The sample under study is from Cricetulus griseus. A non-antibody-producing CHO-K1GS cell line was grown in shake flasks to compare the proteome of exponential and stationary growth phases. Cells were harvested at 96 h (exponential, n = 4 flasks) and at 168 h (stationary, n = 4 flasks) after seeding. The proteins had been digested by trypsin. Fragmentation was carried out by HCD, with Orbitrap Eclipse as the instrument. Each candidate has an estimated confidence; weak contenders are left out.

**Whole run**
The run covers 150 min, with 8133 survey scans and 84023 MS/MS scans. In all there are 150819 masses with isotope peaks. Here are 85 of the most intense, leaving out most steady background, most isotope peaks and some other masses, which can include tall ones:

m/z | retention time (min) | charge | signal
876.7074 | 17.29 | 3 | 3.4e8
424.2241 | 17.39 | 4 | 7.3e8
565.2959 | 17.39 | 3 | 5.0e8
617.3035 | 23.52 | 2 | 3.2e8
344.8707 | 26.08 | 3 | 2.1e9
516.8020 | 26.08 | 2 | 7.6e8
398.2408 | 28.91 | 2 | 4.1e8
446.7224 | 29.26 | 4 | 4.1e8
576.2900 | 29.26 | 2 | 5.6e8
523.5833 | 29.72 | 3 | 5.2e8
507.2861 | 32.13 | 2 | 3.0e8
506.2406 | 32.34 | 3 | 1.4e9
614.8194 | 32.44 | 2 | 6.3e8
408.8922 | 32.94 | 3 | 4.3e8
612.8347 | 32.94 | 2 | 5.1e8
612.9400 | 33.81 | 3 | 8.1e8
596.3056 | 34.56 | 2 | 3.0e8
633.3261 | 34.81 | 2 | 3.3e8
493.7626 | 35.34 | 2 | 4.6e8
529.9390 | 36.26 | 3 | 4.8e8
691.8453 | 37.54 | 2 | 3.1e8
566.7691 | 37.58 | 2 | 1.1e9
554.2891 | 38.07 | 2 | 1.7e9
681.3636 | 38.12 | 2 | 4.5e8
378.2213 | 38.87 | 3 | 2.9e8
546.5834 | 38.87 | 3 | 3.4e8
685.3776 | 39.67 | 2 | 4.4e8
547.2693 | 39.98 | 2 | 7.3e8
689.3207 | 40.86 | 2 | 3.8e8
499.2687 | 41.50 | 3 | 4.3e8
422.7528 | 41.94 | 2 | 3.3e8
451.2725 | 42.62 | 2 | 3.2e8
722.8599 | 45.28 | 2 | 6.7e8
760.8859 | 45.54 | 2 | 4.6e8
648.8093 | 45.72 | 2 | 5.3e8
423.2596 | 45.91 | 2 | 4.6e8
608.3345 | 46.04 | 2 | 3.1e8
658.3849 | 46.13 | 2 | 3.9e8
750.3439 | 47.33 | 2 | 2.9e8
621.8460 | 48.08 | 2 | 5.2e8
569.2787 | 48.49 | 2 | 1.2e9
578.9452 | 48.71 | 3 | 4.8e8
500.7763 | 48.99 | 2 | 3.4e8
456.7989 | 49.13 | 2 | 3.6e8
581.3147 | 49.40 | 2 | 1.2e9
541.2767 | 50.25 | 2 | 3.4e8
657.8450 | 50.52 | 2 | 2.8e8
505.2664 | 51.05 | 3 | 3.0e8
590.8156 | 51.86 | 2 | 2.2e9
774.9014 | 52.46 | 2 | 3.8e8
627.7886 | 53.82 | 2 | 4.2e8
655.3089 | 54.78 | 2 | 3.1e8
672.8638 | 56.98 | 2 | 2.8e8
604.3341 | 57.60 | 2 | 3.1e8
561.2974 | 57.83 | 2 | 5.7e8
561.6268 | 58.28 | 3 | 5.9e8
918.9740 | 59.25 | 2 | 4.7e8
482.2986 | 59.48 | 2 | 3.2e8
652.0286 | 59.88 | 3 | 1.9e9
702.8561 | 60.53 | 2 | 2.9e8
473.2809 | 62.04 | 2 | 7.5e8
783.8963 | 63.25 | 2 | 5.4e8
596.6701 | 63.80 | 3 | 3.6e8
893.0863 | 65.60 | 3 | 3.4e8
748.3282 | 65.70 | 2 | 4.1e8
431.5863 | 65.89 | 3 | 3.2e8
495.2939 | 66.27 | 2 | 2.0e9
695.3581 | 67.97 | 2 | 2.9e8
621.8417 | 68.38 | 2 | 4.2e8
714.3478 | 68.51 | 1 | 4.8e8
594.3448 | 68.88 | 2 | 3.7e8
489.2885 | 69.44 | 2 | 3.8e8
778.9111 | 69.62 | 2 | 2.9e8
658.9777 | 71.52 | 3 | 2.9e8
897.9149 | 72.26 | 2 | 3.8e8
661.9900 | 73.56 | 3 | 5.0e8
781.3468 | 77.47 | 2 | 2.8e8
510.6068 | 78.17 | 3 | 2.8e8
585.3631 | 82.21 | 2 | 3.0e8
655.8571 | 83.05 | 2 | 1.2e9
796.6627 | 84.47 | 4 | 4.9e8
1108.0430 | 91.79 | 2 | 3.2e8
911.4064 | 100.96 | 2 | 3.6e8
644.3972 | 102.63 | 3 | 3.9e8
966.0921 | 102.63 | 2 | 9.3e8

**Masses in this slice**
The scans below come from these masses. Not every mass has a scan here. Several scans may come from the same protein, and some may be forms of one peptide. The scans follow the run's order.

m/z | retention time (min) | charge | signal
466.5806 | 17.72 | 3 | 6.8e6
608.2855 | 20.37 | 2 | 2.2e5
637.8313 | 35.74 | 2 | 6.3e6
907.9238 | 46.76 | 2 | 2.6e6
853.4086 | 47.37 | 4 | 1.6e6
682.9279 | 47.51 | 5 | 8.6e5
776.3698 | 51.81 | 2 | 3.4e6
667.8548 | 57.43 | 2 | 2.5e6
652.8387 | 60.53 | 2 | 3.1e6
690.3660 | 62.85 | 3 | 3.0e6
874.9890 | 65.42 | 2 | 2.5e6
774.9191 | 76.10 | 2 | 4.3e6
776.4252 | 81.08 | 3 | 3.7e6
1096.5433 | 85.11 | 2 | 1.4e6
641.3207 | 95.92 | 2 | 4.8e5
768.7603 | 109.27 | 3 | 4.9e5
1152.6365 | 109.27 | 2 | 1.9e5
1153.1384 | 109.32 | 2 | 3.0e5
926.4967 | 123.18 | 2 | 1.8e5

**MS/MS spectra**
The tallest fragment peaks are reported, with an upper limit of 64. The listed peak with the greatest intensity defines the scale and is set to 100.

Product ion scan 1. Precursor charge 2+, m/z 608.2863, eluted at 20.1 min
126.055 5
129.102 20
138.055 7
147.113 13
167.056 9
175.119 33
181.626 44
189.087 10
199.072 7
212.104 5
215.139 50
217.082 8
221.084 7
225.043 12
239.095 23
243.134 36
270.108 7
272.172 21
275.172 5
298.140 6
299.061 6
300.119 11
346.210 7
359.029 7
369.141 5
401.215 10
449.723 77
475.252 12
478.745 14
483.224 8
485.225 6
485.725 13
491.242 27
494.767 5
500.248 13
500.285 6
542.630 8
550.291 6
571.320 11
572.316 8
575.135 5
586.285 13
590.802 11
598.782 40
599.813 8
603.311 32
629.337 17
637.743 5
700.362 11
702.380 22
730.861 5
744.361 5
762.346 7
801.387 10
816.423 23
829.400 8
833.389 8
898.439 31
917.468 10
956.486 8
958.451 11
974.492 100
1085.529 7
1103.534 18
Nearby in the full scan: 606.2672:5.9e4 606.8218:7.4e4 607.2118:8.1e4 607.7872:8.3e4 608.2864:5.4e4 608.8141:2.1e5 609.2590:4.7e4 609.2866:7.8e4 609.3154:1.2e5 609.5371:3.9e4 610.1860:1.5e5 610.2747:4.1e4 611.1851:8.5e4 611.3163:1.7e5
Matched peaks:
175.119: y1
189.087: a2
199.072: b2-H2O
217.082: b2
270.108: PGD internal
300.119: b3-H2O
449.723: y9 2+
491.242: y10-H2O 2+
500.248: y10 2+
572.316: y5
629.337: y6
744.361: y7
801.387: y8
898.439: y9
Possible sequences:
1. ESTPGDGPSVNR (confident)
Likely co-fragmented peptide: QQEEEAVEPR/2 at m/z 607.79, with y2 272.172, y3 401.215, y4 500.285, y5 571.320, y6 700.362, y8 958.451

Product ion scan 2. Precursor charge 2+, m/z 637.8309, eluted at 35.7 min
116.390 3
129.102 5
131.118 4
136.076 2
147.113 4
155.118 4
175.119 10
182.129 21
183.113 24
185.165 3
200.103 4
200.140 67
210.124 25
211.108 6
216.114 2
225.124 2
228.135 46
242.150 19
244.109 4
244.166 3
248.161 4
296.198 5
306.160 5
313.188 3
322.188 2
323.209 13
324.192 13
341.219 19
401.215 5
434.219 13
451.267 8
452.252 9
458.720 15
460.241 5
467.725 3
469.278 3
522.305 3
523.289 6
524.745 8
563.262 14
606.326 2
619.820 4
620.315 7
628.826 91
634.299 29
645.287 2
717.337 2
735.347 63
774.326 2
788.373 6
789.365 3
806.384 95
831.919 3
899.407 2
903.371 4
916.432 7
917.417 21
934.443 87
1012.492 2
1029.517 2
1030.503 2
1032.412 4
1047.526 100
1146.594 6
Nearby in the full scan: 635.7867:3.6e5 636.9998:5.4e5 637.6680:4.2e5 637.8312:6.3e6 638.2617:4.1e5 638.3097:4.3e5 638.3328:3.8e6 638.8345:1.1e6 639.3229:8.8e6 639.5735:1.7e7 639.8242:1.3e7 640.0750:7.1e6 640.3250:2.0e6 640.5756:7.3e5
Matched peaks:
175.119: y1
200.103: QA internal
200.140: a2
210.124: b2-H2O
211.108: b2-NH3
228.135: b2
242.150: IQ internal
306.160: y2
313.188: IQA internal
323.209: b3-H2O
324.192: b3-NH3
341.219: b3
434.219: y3
451.267: b4-H2O
452.252: b4-NH3
458.720: y8-H2O 2+
467.725: y8 2+
469.278: b4
522.305: b5-H2O
523.289: b5-NH3
563.262: y4
628.826: parent-H2O 2+
634.299: y5
717.337: y6-H2O
735.347: y6
788.373: y7-H2O
789.365: y7-NH3
806.384: y7
916.432: y8-H2O
917.417: y8-NH3
934.443: y8
1029.517: y9-H2O
1030.503: y9-NH3
1047.526: y9
1146.594: y10
Possible sequences:
1. QVIQATAEQMR (confident)

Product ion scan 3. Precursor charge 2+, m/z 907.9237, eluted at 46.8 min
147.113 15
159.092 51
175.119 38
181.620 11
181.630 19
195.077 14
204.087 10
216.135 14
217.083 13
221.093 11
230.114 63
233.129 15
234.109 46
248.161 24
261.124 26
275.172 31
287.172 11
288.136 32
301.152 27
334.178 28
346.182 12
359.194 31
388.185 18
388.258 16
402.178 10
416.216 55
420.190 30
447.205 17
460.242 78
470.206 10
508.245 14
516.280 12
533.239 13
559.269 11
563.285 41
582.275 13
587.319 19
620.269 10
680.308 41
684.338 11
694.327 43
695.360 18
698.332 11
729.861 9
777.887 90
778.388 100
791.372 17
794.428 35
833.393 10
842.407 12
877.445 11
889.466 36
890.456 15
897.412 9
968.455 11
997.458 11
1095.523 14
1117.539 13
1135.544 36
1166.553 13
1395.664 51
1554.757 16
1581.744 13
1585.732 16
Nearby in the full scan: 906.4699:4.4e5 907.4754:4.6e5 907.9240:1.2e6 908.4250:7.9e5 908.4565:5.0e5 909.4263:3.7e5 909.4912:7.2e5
Matched peaks:
159.092: Imm-W
217.083: y2-NH3
230.114: b2
234.109: y2
287.172: ASK internal
301.152: b3
388.185: b4
402.178: y3-H2O
420.190: y3
447.205: PYW internal
516.280: b5
533.239: PTYGN internal
559.269: b11-H2O 2+
620.269: PTYGNS internal
680.308: y5
698.332: b13 2+
791.372: b14 2+
877.445: b8
1117.539: b11-H2O
1135.544: b11
1395.664: b13
1581.744: b14
1585.732: y14
Possible sequences:
1. TQASKPTYGNSPYWTN (confident)

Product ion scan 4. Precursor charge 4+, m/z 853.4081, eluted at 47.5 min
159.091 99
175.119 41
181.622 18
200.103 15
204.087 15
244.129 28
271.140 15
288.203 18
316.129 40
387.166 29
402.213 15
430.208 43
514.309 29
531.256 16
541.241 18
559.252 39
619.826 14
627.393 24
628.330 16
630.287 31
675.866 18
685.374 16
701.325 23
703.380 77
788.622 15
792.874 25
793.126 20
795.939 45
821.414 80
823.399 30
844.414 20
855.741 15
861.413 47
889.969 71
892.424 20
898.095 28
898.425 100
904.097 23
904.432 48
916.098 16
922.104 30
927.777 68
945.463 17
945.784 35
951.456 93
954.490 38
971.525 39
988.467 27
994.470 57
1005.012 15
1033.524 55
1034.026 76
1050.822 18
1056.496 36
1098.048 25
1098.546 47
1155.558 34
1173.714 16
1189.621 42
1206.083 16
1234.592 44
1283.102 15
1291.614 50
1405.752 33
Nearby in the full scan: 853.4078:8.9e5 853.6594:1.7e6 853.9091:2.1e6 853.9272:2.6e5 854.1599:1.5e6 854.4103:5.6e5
Matched peaks:
159.091: Imm-W
175.119: y1
200.103: AQ internal
244.129: b3
271.140: AAQ internal
316.129: WE internal
387.166: WEA internal
402.213: a4
430.208: b4
514.309: y4
531.256: a5
541.241: b5-H2O
559.252: b5
627.393: y5
630.287: b6
701.325: b7
703.380: y12 2+
795.939: y14 2+
823.399: y23 3+
861.413: y24 3+
889.969: y16 2+
904.097: y25 3+
904.432: y25 3+ isotope
927.777: y26 3+
951.456: y27 3+
954.490: y17 2+
971.525: y8
994.470: y28 3+
1005.012: y18 2+
1033.524: y19 2+
1034.026: y19 2+ isotope
1056.496: y29 3+
1098.048: y20 2+
1098.546: y20 2+ isotope
1155.558: y21 2+
1206.083: y22 2+
1234.592: y23 2+
1283.102: y24-NH3 2+
1291.614: y24 2+
1405.752: y12
Possible sequences:
1. SGVWEAAQNGTDEGTEGMGKPHSISQELPNKR (confident)

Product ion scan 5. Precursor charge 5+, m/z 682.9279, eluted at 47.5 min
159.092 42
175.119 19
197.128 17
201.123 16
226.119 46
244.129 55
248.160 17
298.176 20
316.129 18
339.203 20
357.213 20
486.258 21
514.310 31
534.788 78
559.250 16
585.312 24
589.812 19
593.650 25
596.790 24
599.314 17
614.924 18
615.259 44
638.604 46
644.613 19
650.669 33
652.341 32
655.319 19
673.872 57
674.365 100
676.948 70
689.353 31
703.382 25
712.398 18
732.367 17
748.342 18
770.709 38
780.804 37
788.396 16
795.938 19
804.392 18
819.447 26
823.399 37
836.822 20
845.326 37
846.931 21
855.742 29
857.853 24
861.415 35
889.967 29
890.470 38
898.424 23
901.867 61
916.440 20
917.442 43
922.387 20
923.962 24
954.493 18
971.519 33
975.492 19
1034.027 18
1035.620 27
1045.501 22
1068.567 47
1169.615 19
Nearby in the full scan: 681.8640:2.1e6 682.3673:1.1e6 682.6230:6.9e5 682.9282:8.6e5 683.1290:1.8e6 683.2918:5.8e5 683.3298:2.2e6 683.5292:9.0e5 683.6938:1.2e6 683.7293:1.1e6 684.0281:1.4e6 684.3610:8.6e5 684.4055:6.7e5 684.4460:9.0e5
Same neutral mass as scan 4, at another charge and at about the same time. Shared peaks include scan 4's y4, y8, y12 2+, y14 2+, y16 2+, y17 2+, y23 3+ and y24 3+.
Matched peaks:
159.092: Imm-W
175.119: y1
226.119: b3-H2O
244.129: b3
514.310: y4
559.250: b5
593.650: y16 3+
689.353: y19 3+
703.382: y12 2+
732.367: y20 3+
770.709: y21 3+
795.938: y14 2+
804.392: y22 3+
823.399: y23 3+
861.415: y24 3+
889.967: y16 2+
890.470: y16 2+ isotope
954.493: y17 2+
971.519: y8
Possible sequences:
1. SGVWEAAQNGTDEGTEGMGKPHSISQELPNKR (probable)

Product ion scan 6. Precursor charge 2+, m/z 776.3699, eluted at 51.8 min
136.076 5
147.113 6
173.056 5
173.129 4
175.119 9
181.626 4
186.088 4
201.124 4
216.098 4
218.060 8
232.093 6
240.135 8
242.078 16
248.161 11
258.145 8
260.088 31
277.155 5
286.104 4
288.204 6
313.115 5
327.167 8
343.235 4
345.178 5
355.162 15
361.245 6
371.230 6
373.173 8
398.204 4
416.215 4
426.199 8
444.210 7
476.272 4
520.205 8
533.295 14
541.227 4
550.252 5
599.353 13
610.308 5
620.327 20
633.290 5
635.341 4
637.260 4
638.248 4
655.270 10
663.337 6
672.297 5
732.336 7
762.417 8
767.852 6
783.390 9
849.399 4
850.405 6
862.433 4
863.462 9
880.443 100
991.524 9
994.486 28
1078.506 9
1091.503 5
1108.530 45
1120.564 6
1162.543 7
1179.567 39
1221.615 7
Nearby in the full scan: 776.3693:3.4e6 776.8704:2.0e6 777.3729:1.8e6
Matched peaks:
136.076: Imm-Y
147.113: y1
173.056: b2
173.129: SL-CO internal
186.088: AN internal
201.124: SL internal
232.093: a3
240.135: GSL-H2O internal
242.078: b3-H2O
248.161: y2
258.145: GSL internal
260.088: b3
343.235: y3-H2O
345.178: a4
355.162: b4-H2O
361.245: y3
373.173: b4
416.215: a5
426.199: b5-H2O
444.210: b5
476.272: y4
520.205: PYSGD internal
533.295: y5
541.227: b6-NH3
620.327: y6
633.290: PYSGDI internal
655.270: b7-NH3
672.297: b7
767.852: parent-NH3 2+
783.390: y7
862.433: y8-H2O
880.443: y8
994.486: y9
1091.503: y10-NH3
1108.530: y10
1162.543: y11-NH3
1179.567: y11
Possible sequences:
1. DGSLANNPYSGDITK (confident)

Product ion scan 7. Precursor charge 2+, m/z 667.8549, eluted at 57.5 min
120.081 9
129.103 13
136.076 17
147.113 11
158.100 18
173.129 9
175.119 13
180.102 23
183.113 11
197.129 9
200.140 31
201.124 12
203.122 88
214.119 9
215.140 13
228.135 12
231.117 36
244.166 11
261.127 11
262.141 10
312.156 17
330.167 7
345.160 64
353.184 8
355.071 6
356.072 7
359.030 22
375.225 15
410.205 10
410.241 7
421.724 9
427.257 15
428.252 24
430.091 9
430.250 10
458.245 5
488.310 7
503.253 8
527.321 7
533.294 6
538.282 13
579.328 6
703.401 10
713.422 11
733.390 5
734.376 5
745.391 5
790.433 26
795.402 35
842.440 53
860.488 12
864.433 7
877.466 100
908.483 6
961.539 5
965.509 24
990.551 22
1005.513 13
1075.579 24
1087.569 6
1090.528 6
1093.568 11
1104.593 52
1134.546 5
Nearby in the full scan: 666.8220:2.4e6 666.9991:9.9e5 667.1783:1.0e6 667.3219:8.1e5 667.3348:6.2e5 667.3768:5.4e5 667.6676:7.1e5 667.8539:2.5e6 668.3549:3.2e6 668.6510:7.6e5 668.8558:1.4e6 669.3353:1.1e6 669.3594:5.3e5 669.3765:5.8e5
Matched peaks:
129.103: y1-H2O
147.113: y1
173.129: IS-CO internal
183.113: IS-H2O internal
200.140: NI-CO internal
201.124: IS internal
203.122: a2
214.119: VN internal
228.135: NI internal
231.117: b2
262.141: y2
345.160: b3
375.225: y3
430.250: a4
458.245: b4
488.310: y4
703.401: y6
790.433: y7
877.466: y8
990.551: y9
1087.569: y10-NH3
1104.593: y10
Possible sequences:
1. MVNISSSQILDK (confident)

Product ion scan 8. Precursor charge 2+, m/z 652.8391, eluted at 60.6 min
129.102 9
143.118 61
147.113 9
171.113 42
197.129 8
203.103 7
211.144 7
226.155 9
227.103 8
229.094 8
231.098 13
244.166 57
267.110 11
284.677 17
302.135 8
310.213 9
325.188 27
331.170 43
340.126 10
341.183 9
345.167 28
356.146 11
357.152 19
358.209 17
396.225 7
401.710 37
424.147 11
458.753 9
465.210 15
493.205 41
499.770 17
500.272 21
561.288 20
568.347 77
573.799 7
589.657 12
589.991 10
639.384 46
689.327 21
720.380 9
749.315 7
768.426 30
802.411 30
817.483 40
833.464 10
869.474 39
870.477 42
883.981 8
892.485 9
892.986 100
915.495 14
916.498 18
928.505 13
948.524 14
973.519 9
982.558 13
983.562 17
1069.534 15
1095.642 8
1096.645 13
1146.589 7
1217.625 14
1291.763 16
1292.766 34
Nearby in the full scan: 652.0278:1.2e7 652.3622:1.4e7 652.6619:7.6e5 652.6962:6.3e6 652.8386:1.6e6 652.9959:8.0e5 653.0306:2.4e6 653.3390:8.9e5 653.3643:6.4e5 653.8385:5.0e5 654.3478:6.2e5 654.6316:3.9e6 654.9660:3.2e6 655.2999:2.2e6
Matched peaks:
129.102: y1-H2O
147.113: y1
226.155: y2-H2O
229.094: b2
244.166: y2
340.126: b3-NH3
357.152: b3
817.483: y7
948.524: y8
Possible sequences:
1. NNQMPISLYPK (probable)
Likely co-fragmented peptide: VAPEEHPVLLTEAPLNPK/3 at m/z 652.03, with b2 171.113, y3 358.209, y5 568.347, y6 639.384, y7 768.426, y8 869.474, y9 982.558, y10 1095.642, y12 1291.763

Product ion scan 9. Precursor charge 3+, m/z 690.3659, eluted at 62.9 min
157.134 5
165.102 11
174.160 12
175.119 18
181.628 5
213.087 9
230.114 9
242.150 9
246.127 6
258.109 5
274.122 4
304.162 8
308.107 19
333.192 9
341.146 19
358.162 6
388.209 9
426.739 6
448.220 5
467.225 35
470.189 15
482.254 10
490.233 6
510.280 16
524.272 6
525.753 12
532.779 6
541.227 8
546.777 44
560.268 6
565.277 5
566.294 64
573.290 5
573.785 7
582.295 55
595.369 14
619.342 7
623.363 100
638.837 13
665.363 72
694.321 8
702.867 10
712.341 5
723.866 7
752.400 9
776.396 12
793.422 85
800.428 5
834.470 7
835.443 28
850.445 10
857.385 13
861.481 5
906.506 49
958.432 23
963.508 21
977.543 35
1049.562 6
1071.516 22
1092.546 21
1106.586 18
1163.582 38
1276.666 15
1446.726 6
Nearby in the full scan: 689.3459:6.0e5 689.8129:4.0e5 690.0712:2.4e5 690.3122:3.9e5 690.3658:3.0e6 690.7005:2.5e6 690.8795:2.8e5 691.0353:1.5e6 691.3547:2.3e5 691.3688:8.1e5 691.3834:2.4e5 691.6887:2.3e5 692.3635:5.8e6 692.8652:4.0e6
Matched peaks:
175.119: y1
213.087: PD internal
230.114: QE-CO internal
242.150: LQ internal
258.109: QE internal
304.162: y2
341.146: PDQ internal
388.209: y6-H2O 2+
467.225: y3
470.189: PDQE internal
482.254: b9 2+
510.280: b5
541.227: PDQEA internal
546.777: b10 2+
566.294: y4
573.290: b11-H2O 2+
573.785: b11-NH3 2+
582.295: b11 2+
595.369: a6
623.363: b6
638.837: b12 2+
665.363: y5
702.867: b13 2+
723.866: y12 2+
752.400: b14 2+
776.396: y6-NH3
793.422: y6
835.443: b8
906.506: y7
963.508: b9
977.543: y8
1092.546: b10
1106.586: y9
1163.582: b11
1276.666: b12
1446.726: y12
Possible sequences:
1. RPGQALPDQEALQVVYER (confident)

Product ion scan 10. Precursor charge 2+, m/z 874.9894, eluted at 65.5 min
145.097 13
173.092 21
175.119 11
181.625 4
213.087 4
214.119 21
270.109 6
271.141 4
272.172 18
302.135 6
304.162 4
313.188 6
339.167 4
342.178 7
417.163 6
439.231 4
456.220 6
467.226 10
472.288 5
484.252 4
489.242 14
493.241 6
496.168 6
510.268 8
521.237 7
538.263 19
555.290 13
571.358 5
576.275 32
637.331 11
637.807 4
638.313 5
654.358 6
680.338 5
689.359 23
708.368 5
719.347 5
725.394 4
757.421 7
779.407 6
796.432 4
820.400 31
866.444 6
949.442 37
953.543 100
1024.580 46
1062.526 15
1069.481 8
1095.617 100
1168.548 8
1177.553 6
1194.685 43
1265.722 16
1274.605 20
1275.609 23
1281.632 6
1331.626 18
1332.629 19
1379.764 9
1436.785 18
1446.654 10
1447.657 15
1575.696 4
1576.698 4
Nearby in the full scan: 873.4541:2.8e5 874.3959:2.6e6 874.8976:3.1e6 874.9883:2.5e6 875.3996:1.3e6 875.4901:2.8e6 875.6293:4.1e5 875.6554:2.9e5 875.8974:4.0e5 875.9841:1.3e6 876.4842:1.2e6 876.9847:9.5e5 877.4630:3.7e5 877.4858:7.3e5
Matched peaks:
175.119: y1
214.119: b2
271.141: NVG internal
272.172: y2
313.188: b3
342.178: VGNA internal
467.226: b5-NH3
472.288: y4
484.252: b5
538.263: b6-NH3
555.290: b6
571.358: y5
637.331: b7-NH3
654.358: b7
708.368: b8-NH3
725.394: b8
757.421: y7
779.407: b9-NH3
796.432: b9
953.543: y9
1024.580: y10
1095.617: y11
1194.685: y12
1265.722: y13
1379.764: y14
1436.785: y15
Possible sequences:
1. VNVGNAVAAPVGEVTVPR (confident)
Likely co-fragmented peptide: TAEDGPDLEMLSGQER/2 at m/z 874.40, with b2 173.092, b3 302.135, y2 304.162, b4 417.163, y4 489.242, y5 576.275, y6 689.359, y7 820.400, y8 949.442, y9 1062.526, y10 1177.553, y11 1274.605, y12 1331.626, y13 1446.654, y14 1575.696

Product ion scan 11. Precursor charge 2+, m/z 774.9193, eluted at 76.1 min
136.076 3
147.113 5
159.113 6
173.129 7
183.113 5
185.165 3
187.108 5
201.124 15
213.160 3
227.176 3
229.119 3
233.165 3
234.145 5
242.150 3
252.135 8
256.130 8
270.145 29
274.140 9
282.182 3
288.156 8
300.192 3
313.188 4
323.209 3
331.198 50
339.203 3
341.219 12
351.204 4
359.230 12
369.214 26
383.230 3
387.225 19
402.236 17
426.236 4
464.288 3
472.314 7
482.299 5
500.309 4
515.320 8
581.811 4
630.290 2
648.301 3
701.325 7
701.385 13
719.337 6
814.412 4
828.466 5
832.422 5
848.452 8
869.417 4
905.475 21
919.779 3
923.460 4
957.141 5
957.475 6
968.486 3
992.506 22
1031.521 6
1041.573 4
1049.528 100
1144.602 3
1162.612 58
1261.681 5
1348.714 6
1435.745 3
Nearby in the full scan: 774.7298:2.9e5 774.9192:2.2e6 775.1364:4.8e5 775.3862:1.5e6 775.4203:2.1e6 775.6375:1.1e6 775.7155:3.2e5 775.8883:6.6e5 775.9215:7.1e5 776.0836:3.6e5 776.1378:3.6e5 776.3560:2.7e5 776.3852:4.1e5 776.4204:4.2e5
Matched peaks:
147.113: y1
159.113: SV-CO internal
173.129: a2
183.113: b2-H2O
185.165: VL-CO internal
187.108: SV internal
201.124: b2
213.160: VL internal
234.145: y2
256.130: APS internal
270.145: b3-H2O
274.140: SSV internal
282.182: LAP internal
288.156: b3
300.192: SVL internal
313.188: y3-H2O
331.198: y3
359.230: a4
369.214: b4-H2O
387.225: b4
402.236: y4
472.314: a5
482.299: b5-H2O
500.309: b5
515.320: y5
581.811: y12 2+
701.385: b8
848.452: b9
905.475: b10
992.506: y10
1031.521: y11-H2O
1049.528: y11
1144.602: y12-H2O
1162.612: y12
1261.681: y13
1348.714: y14
1435.745: y15
Possible sequences:
1. LSSVLGSGFGELAPSK (confident)

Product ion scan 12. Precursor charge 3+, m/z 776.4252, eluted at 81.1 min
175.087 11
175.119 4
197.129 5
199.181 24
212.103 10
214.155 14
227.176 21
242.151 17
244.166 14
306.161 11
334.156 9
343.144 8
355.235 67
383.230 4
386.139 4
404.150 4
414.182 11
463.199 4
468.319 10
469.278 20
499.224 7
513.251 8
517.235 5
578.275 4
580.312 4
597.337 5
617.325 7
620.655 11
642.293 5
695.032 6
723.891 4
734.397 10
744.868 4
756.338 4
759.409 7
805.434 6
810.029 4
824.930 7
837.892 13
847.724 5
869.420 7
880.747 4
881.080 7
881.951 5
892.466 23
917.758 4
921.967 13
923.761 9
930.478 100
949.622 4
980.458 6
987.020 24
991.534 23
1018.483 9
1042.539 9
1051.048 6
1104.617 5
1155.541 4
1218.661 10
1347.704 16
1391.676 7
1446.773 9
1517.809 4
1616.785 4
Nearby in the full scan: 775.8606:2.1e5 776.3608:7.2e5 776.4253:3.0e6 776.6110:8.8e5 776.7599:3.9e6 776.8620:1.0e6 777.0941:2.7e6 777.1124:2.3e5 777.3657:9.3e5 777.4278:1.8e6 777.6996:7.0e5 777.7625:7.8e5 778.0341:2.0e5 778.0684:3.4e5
Matched peaks:
199.181: a2
212.103: PN internal
214.155: LQ-CO internal
227.176: b2
242.151: LQ internal
244.166: y2
343.144: PNM internal
355.235: b3
414.182: PNMA internal
468.319: b4
469.278: y4
513.251: PNMAV internal
580.312: y5-NH3
597.337: y5
642.293: PNMAVE internal
723.891: y13 2+
734.397: y6
759.409: y14 2+
805.434: y7
824.930: y15 2+
881.951: y16 2+
892.466: y8
921.967: y17-NH3 2+
930.478: y17 2+
987.020: y18 2+
991.534: y9
1051.048: y19 2+
1104.617: y10
1218.661: y11
1347.704: y12
1446.773: y13
1517.809: y14
Possible sequences:
1. LLQLPNMAVENIVSAHQPQPK (confident)

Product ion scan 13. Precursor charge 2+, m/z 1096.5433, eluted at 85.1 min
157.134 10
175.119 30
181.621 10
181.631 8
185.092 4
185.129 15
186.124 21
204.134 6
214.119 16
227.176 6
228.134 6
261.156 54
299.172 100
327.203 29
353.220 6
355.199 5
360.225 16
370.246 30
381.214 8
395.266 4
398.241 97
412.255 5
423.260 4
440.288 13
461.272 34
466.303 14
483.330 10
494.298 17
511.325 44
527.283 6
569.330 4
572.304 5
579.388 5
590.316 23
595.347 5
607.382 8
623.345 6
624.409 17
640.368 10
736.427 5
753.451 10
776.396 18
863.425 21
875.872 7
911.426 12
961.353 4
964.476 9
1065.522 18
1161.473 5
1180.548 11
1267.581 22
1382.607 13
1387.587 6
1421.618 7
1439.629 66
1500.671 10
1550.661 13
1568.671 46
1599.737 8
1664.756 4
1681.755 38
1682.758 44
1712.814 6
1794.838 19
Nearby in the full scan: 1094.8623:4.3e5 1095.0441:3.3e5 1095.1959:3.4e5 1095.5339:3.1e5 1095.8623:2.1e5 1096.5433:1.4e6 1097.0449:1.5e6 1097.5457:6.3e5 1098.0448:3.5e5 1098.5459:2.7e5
Matched peaks:
157.134: a2
185.129: b2
186.124: y2-H2O
204.134: y2
214.119: NV internal
227.176: LL internal
228.134: IN internal
261.156: y3
299.172: b3
327.203: INV internal
360.225: y4
370.246: a4
381.214: b4-NH3
398.241: b4
440.288: INVL internal
461.272: y5
483.330: a5
494.298: b5-NH3
511.325: b5
572.304: y6-H2O
590.316: y6
607.382: b6-NH3
624.409: b6
736.427: b7-NH3
753.451: b7
776.396: y7
863.425: y8
964.476: y9
1065.522: y10
1180.548: y11
1267.581: y12
1382.607: y13
1421.618: y14-H2O
1439.629: y14
1550.661: y15-H2O
1568.671: y15
1681.755: y16
1682.758: y16 isotope
1794.838: y17
Possible sequences:
1. AINVLLEGDSDTTSWETVGGK (confident)

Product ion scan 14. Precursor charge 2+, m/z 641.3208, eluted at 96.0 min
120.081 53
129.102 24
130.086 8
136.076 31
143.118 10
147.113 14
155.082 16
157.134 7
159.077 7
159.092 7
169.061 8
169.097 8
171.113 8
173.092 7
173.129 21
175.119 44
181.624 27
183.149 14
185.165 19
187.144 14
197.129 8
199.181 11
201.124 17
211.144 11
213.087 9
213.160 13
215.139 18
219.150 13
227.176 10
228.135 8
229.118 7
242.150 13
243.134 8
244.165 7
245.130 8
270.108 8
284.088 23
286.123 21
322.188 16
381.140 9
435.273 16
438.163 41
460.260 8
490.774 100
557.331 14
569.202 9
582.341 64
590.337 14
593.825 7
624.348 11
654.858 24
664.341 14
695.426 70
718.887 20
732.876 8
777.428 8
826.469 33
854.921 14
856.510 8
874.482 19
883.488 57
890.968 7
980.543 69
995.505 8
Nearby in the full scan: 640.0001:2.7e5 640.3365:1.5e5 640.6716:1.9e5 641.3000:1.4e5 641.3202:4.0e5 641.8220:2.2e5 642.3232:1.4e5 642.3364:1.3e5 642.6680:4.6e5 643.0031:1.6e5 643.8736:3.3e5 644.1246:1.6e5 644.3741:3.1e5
Matched peaks:
120.081: Imm-F
155.082: PG internal
159.077: a2
169.061: b2-H2O
175.119: y1
213.087: DP internal
245.130: MI internal
270.108: GDP internal
284.088: b3-H2O
286.123: PGM internal
322.188: y2
381.140: b4-H2O
435.273: y3
438.163: b5-H2O
490.774: y8 2+
569.202: b6-H2O
582.341: y4
695.426: y5
826.469: y6
883.488: y7
980.543: y8
Possible sequences:
1. EGDPGMIFLFR (confident)
Likely co-fragmented peptide: LGAVFNQVAFPLQYTPR/3 at m/z 641.02, with b2 171.113, b3 242.150, y5 664.341, y6 777.428, y7 874.482

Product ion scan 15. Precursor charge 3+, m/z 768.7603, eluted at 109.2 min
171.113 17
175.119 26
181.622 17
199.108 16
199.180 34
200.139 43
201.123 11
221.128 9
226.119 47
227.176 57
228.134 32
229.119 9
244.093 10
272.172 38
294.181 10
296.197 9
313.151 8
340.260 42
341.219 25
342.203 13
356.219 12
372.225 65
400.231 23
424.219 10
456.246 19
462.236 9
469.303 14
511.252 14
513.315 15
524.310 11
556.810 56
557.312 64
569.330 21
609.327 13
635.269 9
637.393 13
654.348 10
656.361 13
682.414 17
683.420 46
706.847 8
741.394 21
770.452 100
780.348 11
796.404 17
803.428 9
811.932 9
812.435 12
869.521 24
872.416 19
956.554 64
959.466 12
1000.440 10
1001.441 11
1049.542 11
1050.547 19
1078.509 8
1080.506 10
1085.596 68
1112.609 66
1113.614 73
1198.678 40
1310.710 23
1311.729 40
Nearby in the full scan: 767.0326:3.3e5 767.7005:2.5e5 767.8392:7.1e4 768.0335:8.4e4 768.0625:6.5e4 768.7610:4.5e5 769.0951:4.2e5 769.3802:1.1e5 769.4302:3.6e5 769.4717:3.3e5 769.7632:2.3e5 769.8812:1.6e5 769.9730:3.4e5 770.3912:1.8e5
Matched peaks:
200.139: a2
228.134: b2
313.151: SPQ internal
341.219: b3
342.203: LLD internal
372.225: y3
424.219: PQPT internal
456.246: b4
556.810: y10 2+
557.312: y10 2+ isotope
569.330: b5
682.414: b6
811.932: y15 2+
812.435: y15 2+ isotope
1112.609: y10
1113.614: y10 isotope
1310.710: y12
Possible sequences:
1. NLLDLLSPQPTPGPLNYVPQK (probable)
Likely co-fragmented peptide: LLLLESVSGLLQPR/2 at m/z 769.47, with y1 175.119, b2 227.176, y2 272.172, b3 340.260, y3 400.231, y4 513.315, y6 683.420, y7 770.452, y8 869.521, y9 956.554, y10 1085.596, y11 1198.678

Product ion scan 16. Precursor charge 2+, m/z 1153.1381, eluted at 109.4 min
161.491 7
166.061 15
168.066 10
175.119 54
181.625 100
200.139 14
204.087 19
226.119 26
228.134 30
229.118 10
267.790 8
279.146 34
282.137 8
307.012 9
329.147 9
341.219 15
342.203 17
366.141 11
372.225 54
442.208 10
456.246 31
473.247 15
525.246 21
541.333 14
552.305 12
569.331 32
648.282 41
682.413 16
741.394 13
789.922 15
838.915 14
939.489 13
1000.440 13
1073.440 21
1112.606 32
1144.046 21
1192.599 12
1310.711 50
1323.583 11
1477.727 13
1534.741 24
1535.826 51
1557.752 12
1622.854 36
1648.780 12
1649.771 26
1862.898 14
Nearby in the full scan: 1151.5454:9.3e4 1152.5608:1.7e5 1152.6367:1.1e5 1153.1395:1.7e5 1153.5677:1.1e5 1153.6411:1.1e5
Matched peaks:
200.139: a2
228.134: b2
341.219: b3
342.203: LLD internal
372.225: y3
456.246: b4
541.333: a5
552.305: b5-NH3
569.331: b5
682.413: b6
1112.606: y10
1310.711: y12
1535.826: y14
1622.854: y15
Possible sequences:
1. NLLDLLSPQPTPGPLNYVPQK as its M+1 isotope (probable)

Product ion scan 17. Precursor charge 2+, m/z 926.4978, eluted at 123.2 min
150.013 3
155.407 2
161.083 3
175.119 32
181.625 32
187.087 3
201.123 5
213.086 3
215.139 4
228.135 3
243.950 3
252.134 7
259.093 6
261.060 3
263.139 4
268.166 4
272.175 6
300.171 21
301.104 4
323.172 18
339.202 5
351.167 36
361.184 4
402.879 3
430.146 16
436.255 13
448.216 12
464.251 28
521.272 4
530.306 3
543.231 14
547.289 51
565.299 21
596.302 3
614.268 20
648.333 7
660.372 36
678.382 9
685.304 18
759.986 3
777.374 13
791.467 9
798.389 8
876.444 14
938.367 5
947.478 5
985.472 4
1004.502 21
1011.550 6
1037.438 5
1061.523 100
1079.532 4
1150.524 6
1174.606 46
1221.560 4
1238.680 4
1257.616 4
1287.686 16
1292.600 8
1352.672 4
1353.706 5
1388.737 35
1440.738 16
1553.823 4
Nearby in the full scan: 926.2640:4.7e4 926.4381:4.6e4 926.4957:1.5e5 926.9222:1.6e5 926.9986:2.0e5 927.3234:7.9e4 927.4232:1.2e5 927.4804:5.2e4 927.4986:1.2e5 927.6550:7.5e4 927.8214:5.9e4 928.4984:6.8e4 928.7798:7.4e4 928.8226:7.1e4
Matched peaks:
175.119: y1
201.123: SL internal
215.139: IT internal
228.135: LGG internal
252.134: a3
323.172: a4
351.167: b4
361.184: y3
436.255: a5
448.216: y4
464.251: b5
547.289: b6-H2O
565.299: b6
648.333: y6
660.372: b7-H2O
678.382: b7
777.374: y7
791.467: b8
876.444: y8
947.478: y9
1004.502: y10
1061.523: y11
1174.606: y12
1287.686: y13
1388.737: y14
Possible sequences:
1. [Gln->pyro-Glu]-QPAAITLLGGAVESLSADR (confident)

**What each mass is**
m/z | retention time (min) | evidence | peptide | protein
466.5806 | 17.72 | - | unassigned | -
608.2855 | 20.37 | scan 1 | ESTPGDGPSVNR | Ubap2
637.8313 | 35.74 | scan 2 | QVIQATAEQMR | Ubap2
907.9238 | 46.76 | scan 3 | TQASKPTYGNSPYWTN | Ubap2
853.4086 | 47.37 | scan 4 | SGVWEAAQNGTDEGTEGMGKPHSISQELPNKR | Ubap2
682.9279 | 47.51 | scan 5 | SGVWEAAQNGTDEGTEGMGKPHSISQELPNKR | Ubap2
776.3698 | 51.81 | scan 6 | DGSLANNPYSGDITK | Ubap2
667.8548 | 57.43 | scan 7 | MVNISSSQILDK | Ubap2
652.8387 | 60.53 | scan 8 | NNQMPISLYPK | Ubap2
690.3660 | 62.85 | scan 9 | RPGQALPDQEALQVVYER | ADP-ribosylation factor-binding protein GGA2 isoform X4 (A0A8C2MHD1)
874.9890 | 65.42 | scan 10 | VNVGNAVAAPVGEVTVPR | ADP-ribosylation factor-binding protein GGA2 isoform X4 (A0A8C2MHD1)
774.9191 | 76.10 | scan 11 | LSSVLGSGFGELAPSK | Ubap2
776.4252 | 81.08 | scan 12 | LLQLPNMAVENIVSAHQPQPK | Ubap2
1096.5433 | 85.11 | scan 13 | AINVLLEGDSDTTSWETVGGK | Ubap2
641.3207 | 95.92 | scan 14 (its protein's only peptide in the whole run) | EGDPGMIFLFR | Rmnd1 (rests on one peptide)
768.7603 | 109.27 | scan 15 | NLLDLLSPQPTPGPLNYVPQK | ADP-ribosylation factor-binding protein GGA2 isoform X4 (A0A8C2MHD1)
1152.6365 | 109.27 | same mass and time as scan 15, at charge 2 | NLLDLLSPQPTPGPLNYVPQK | ADP-ribosylation factor-binding protein GGA2 isoform X4 (A0A8C2MHD1)
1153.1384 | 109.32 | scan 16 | NLLDLLSPQPTPGPLNYVPQK as its M+1 isotope | ADP-ribosylation factor-binding protein GGA2 isoform X4 (A0A8C2MHD1)
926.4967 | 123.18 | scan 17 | [Gln->pyro-Glu]-QPAAITLLGGAVESLSADR | ADP-ribosylation factor-binding protein GGA2 isoform X4 (A0A8C2MHD1)

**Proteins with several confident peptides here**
- Scans 1, 2, 3, 4, 5, 6, 7, 8, 11, 12 and 13: 10 peptides of Ubiquitin-associated protein 2 (Ubap2, A0A8C2MDT5). These scans cover residues 30-40, 85-105, 212-243, 352-379, 467-499, 558-568, 860-874 and 1110-1125 of its 1125 residues.
- Scans 9, 10, 15, 16 and 17: 4 peptides of ADP-ribosylation factor-binding protein GGA2 isoform X4 (LOC100754853, A0A8C2MHD1). These scans cover residues 257-274, 321-338 and 390-429 of its 605 residues.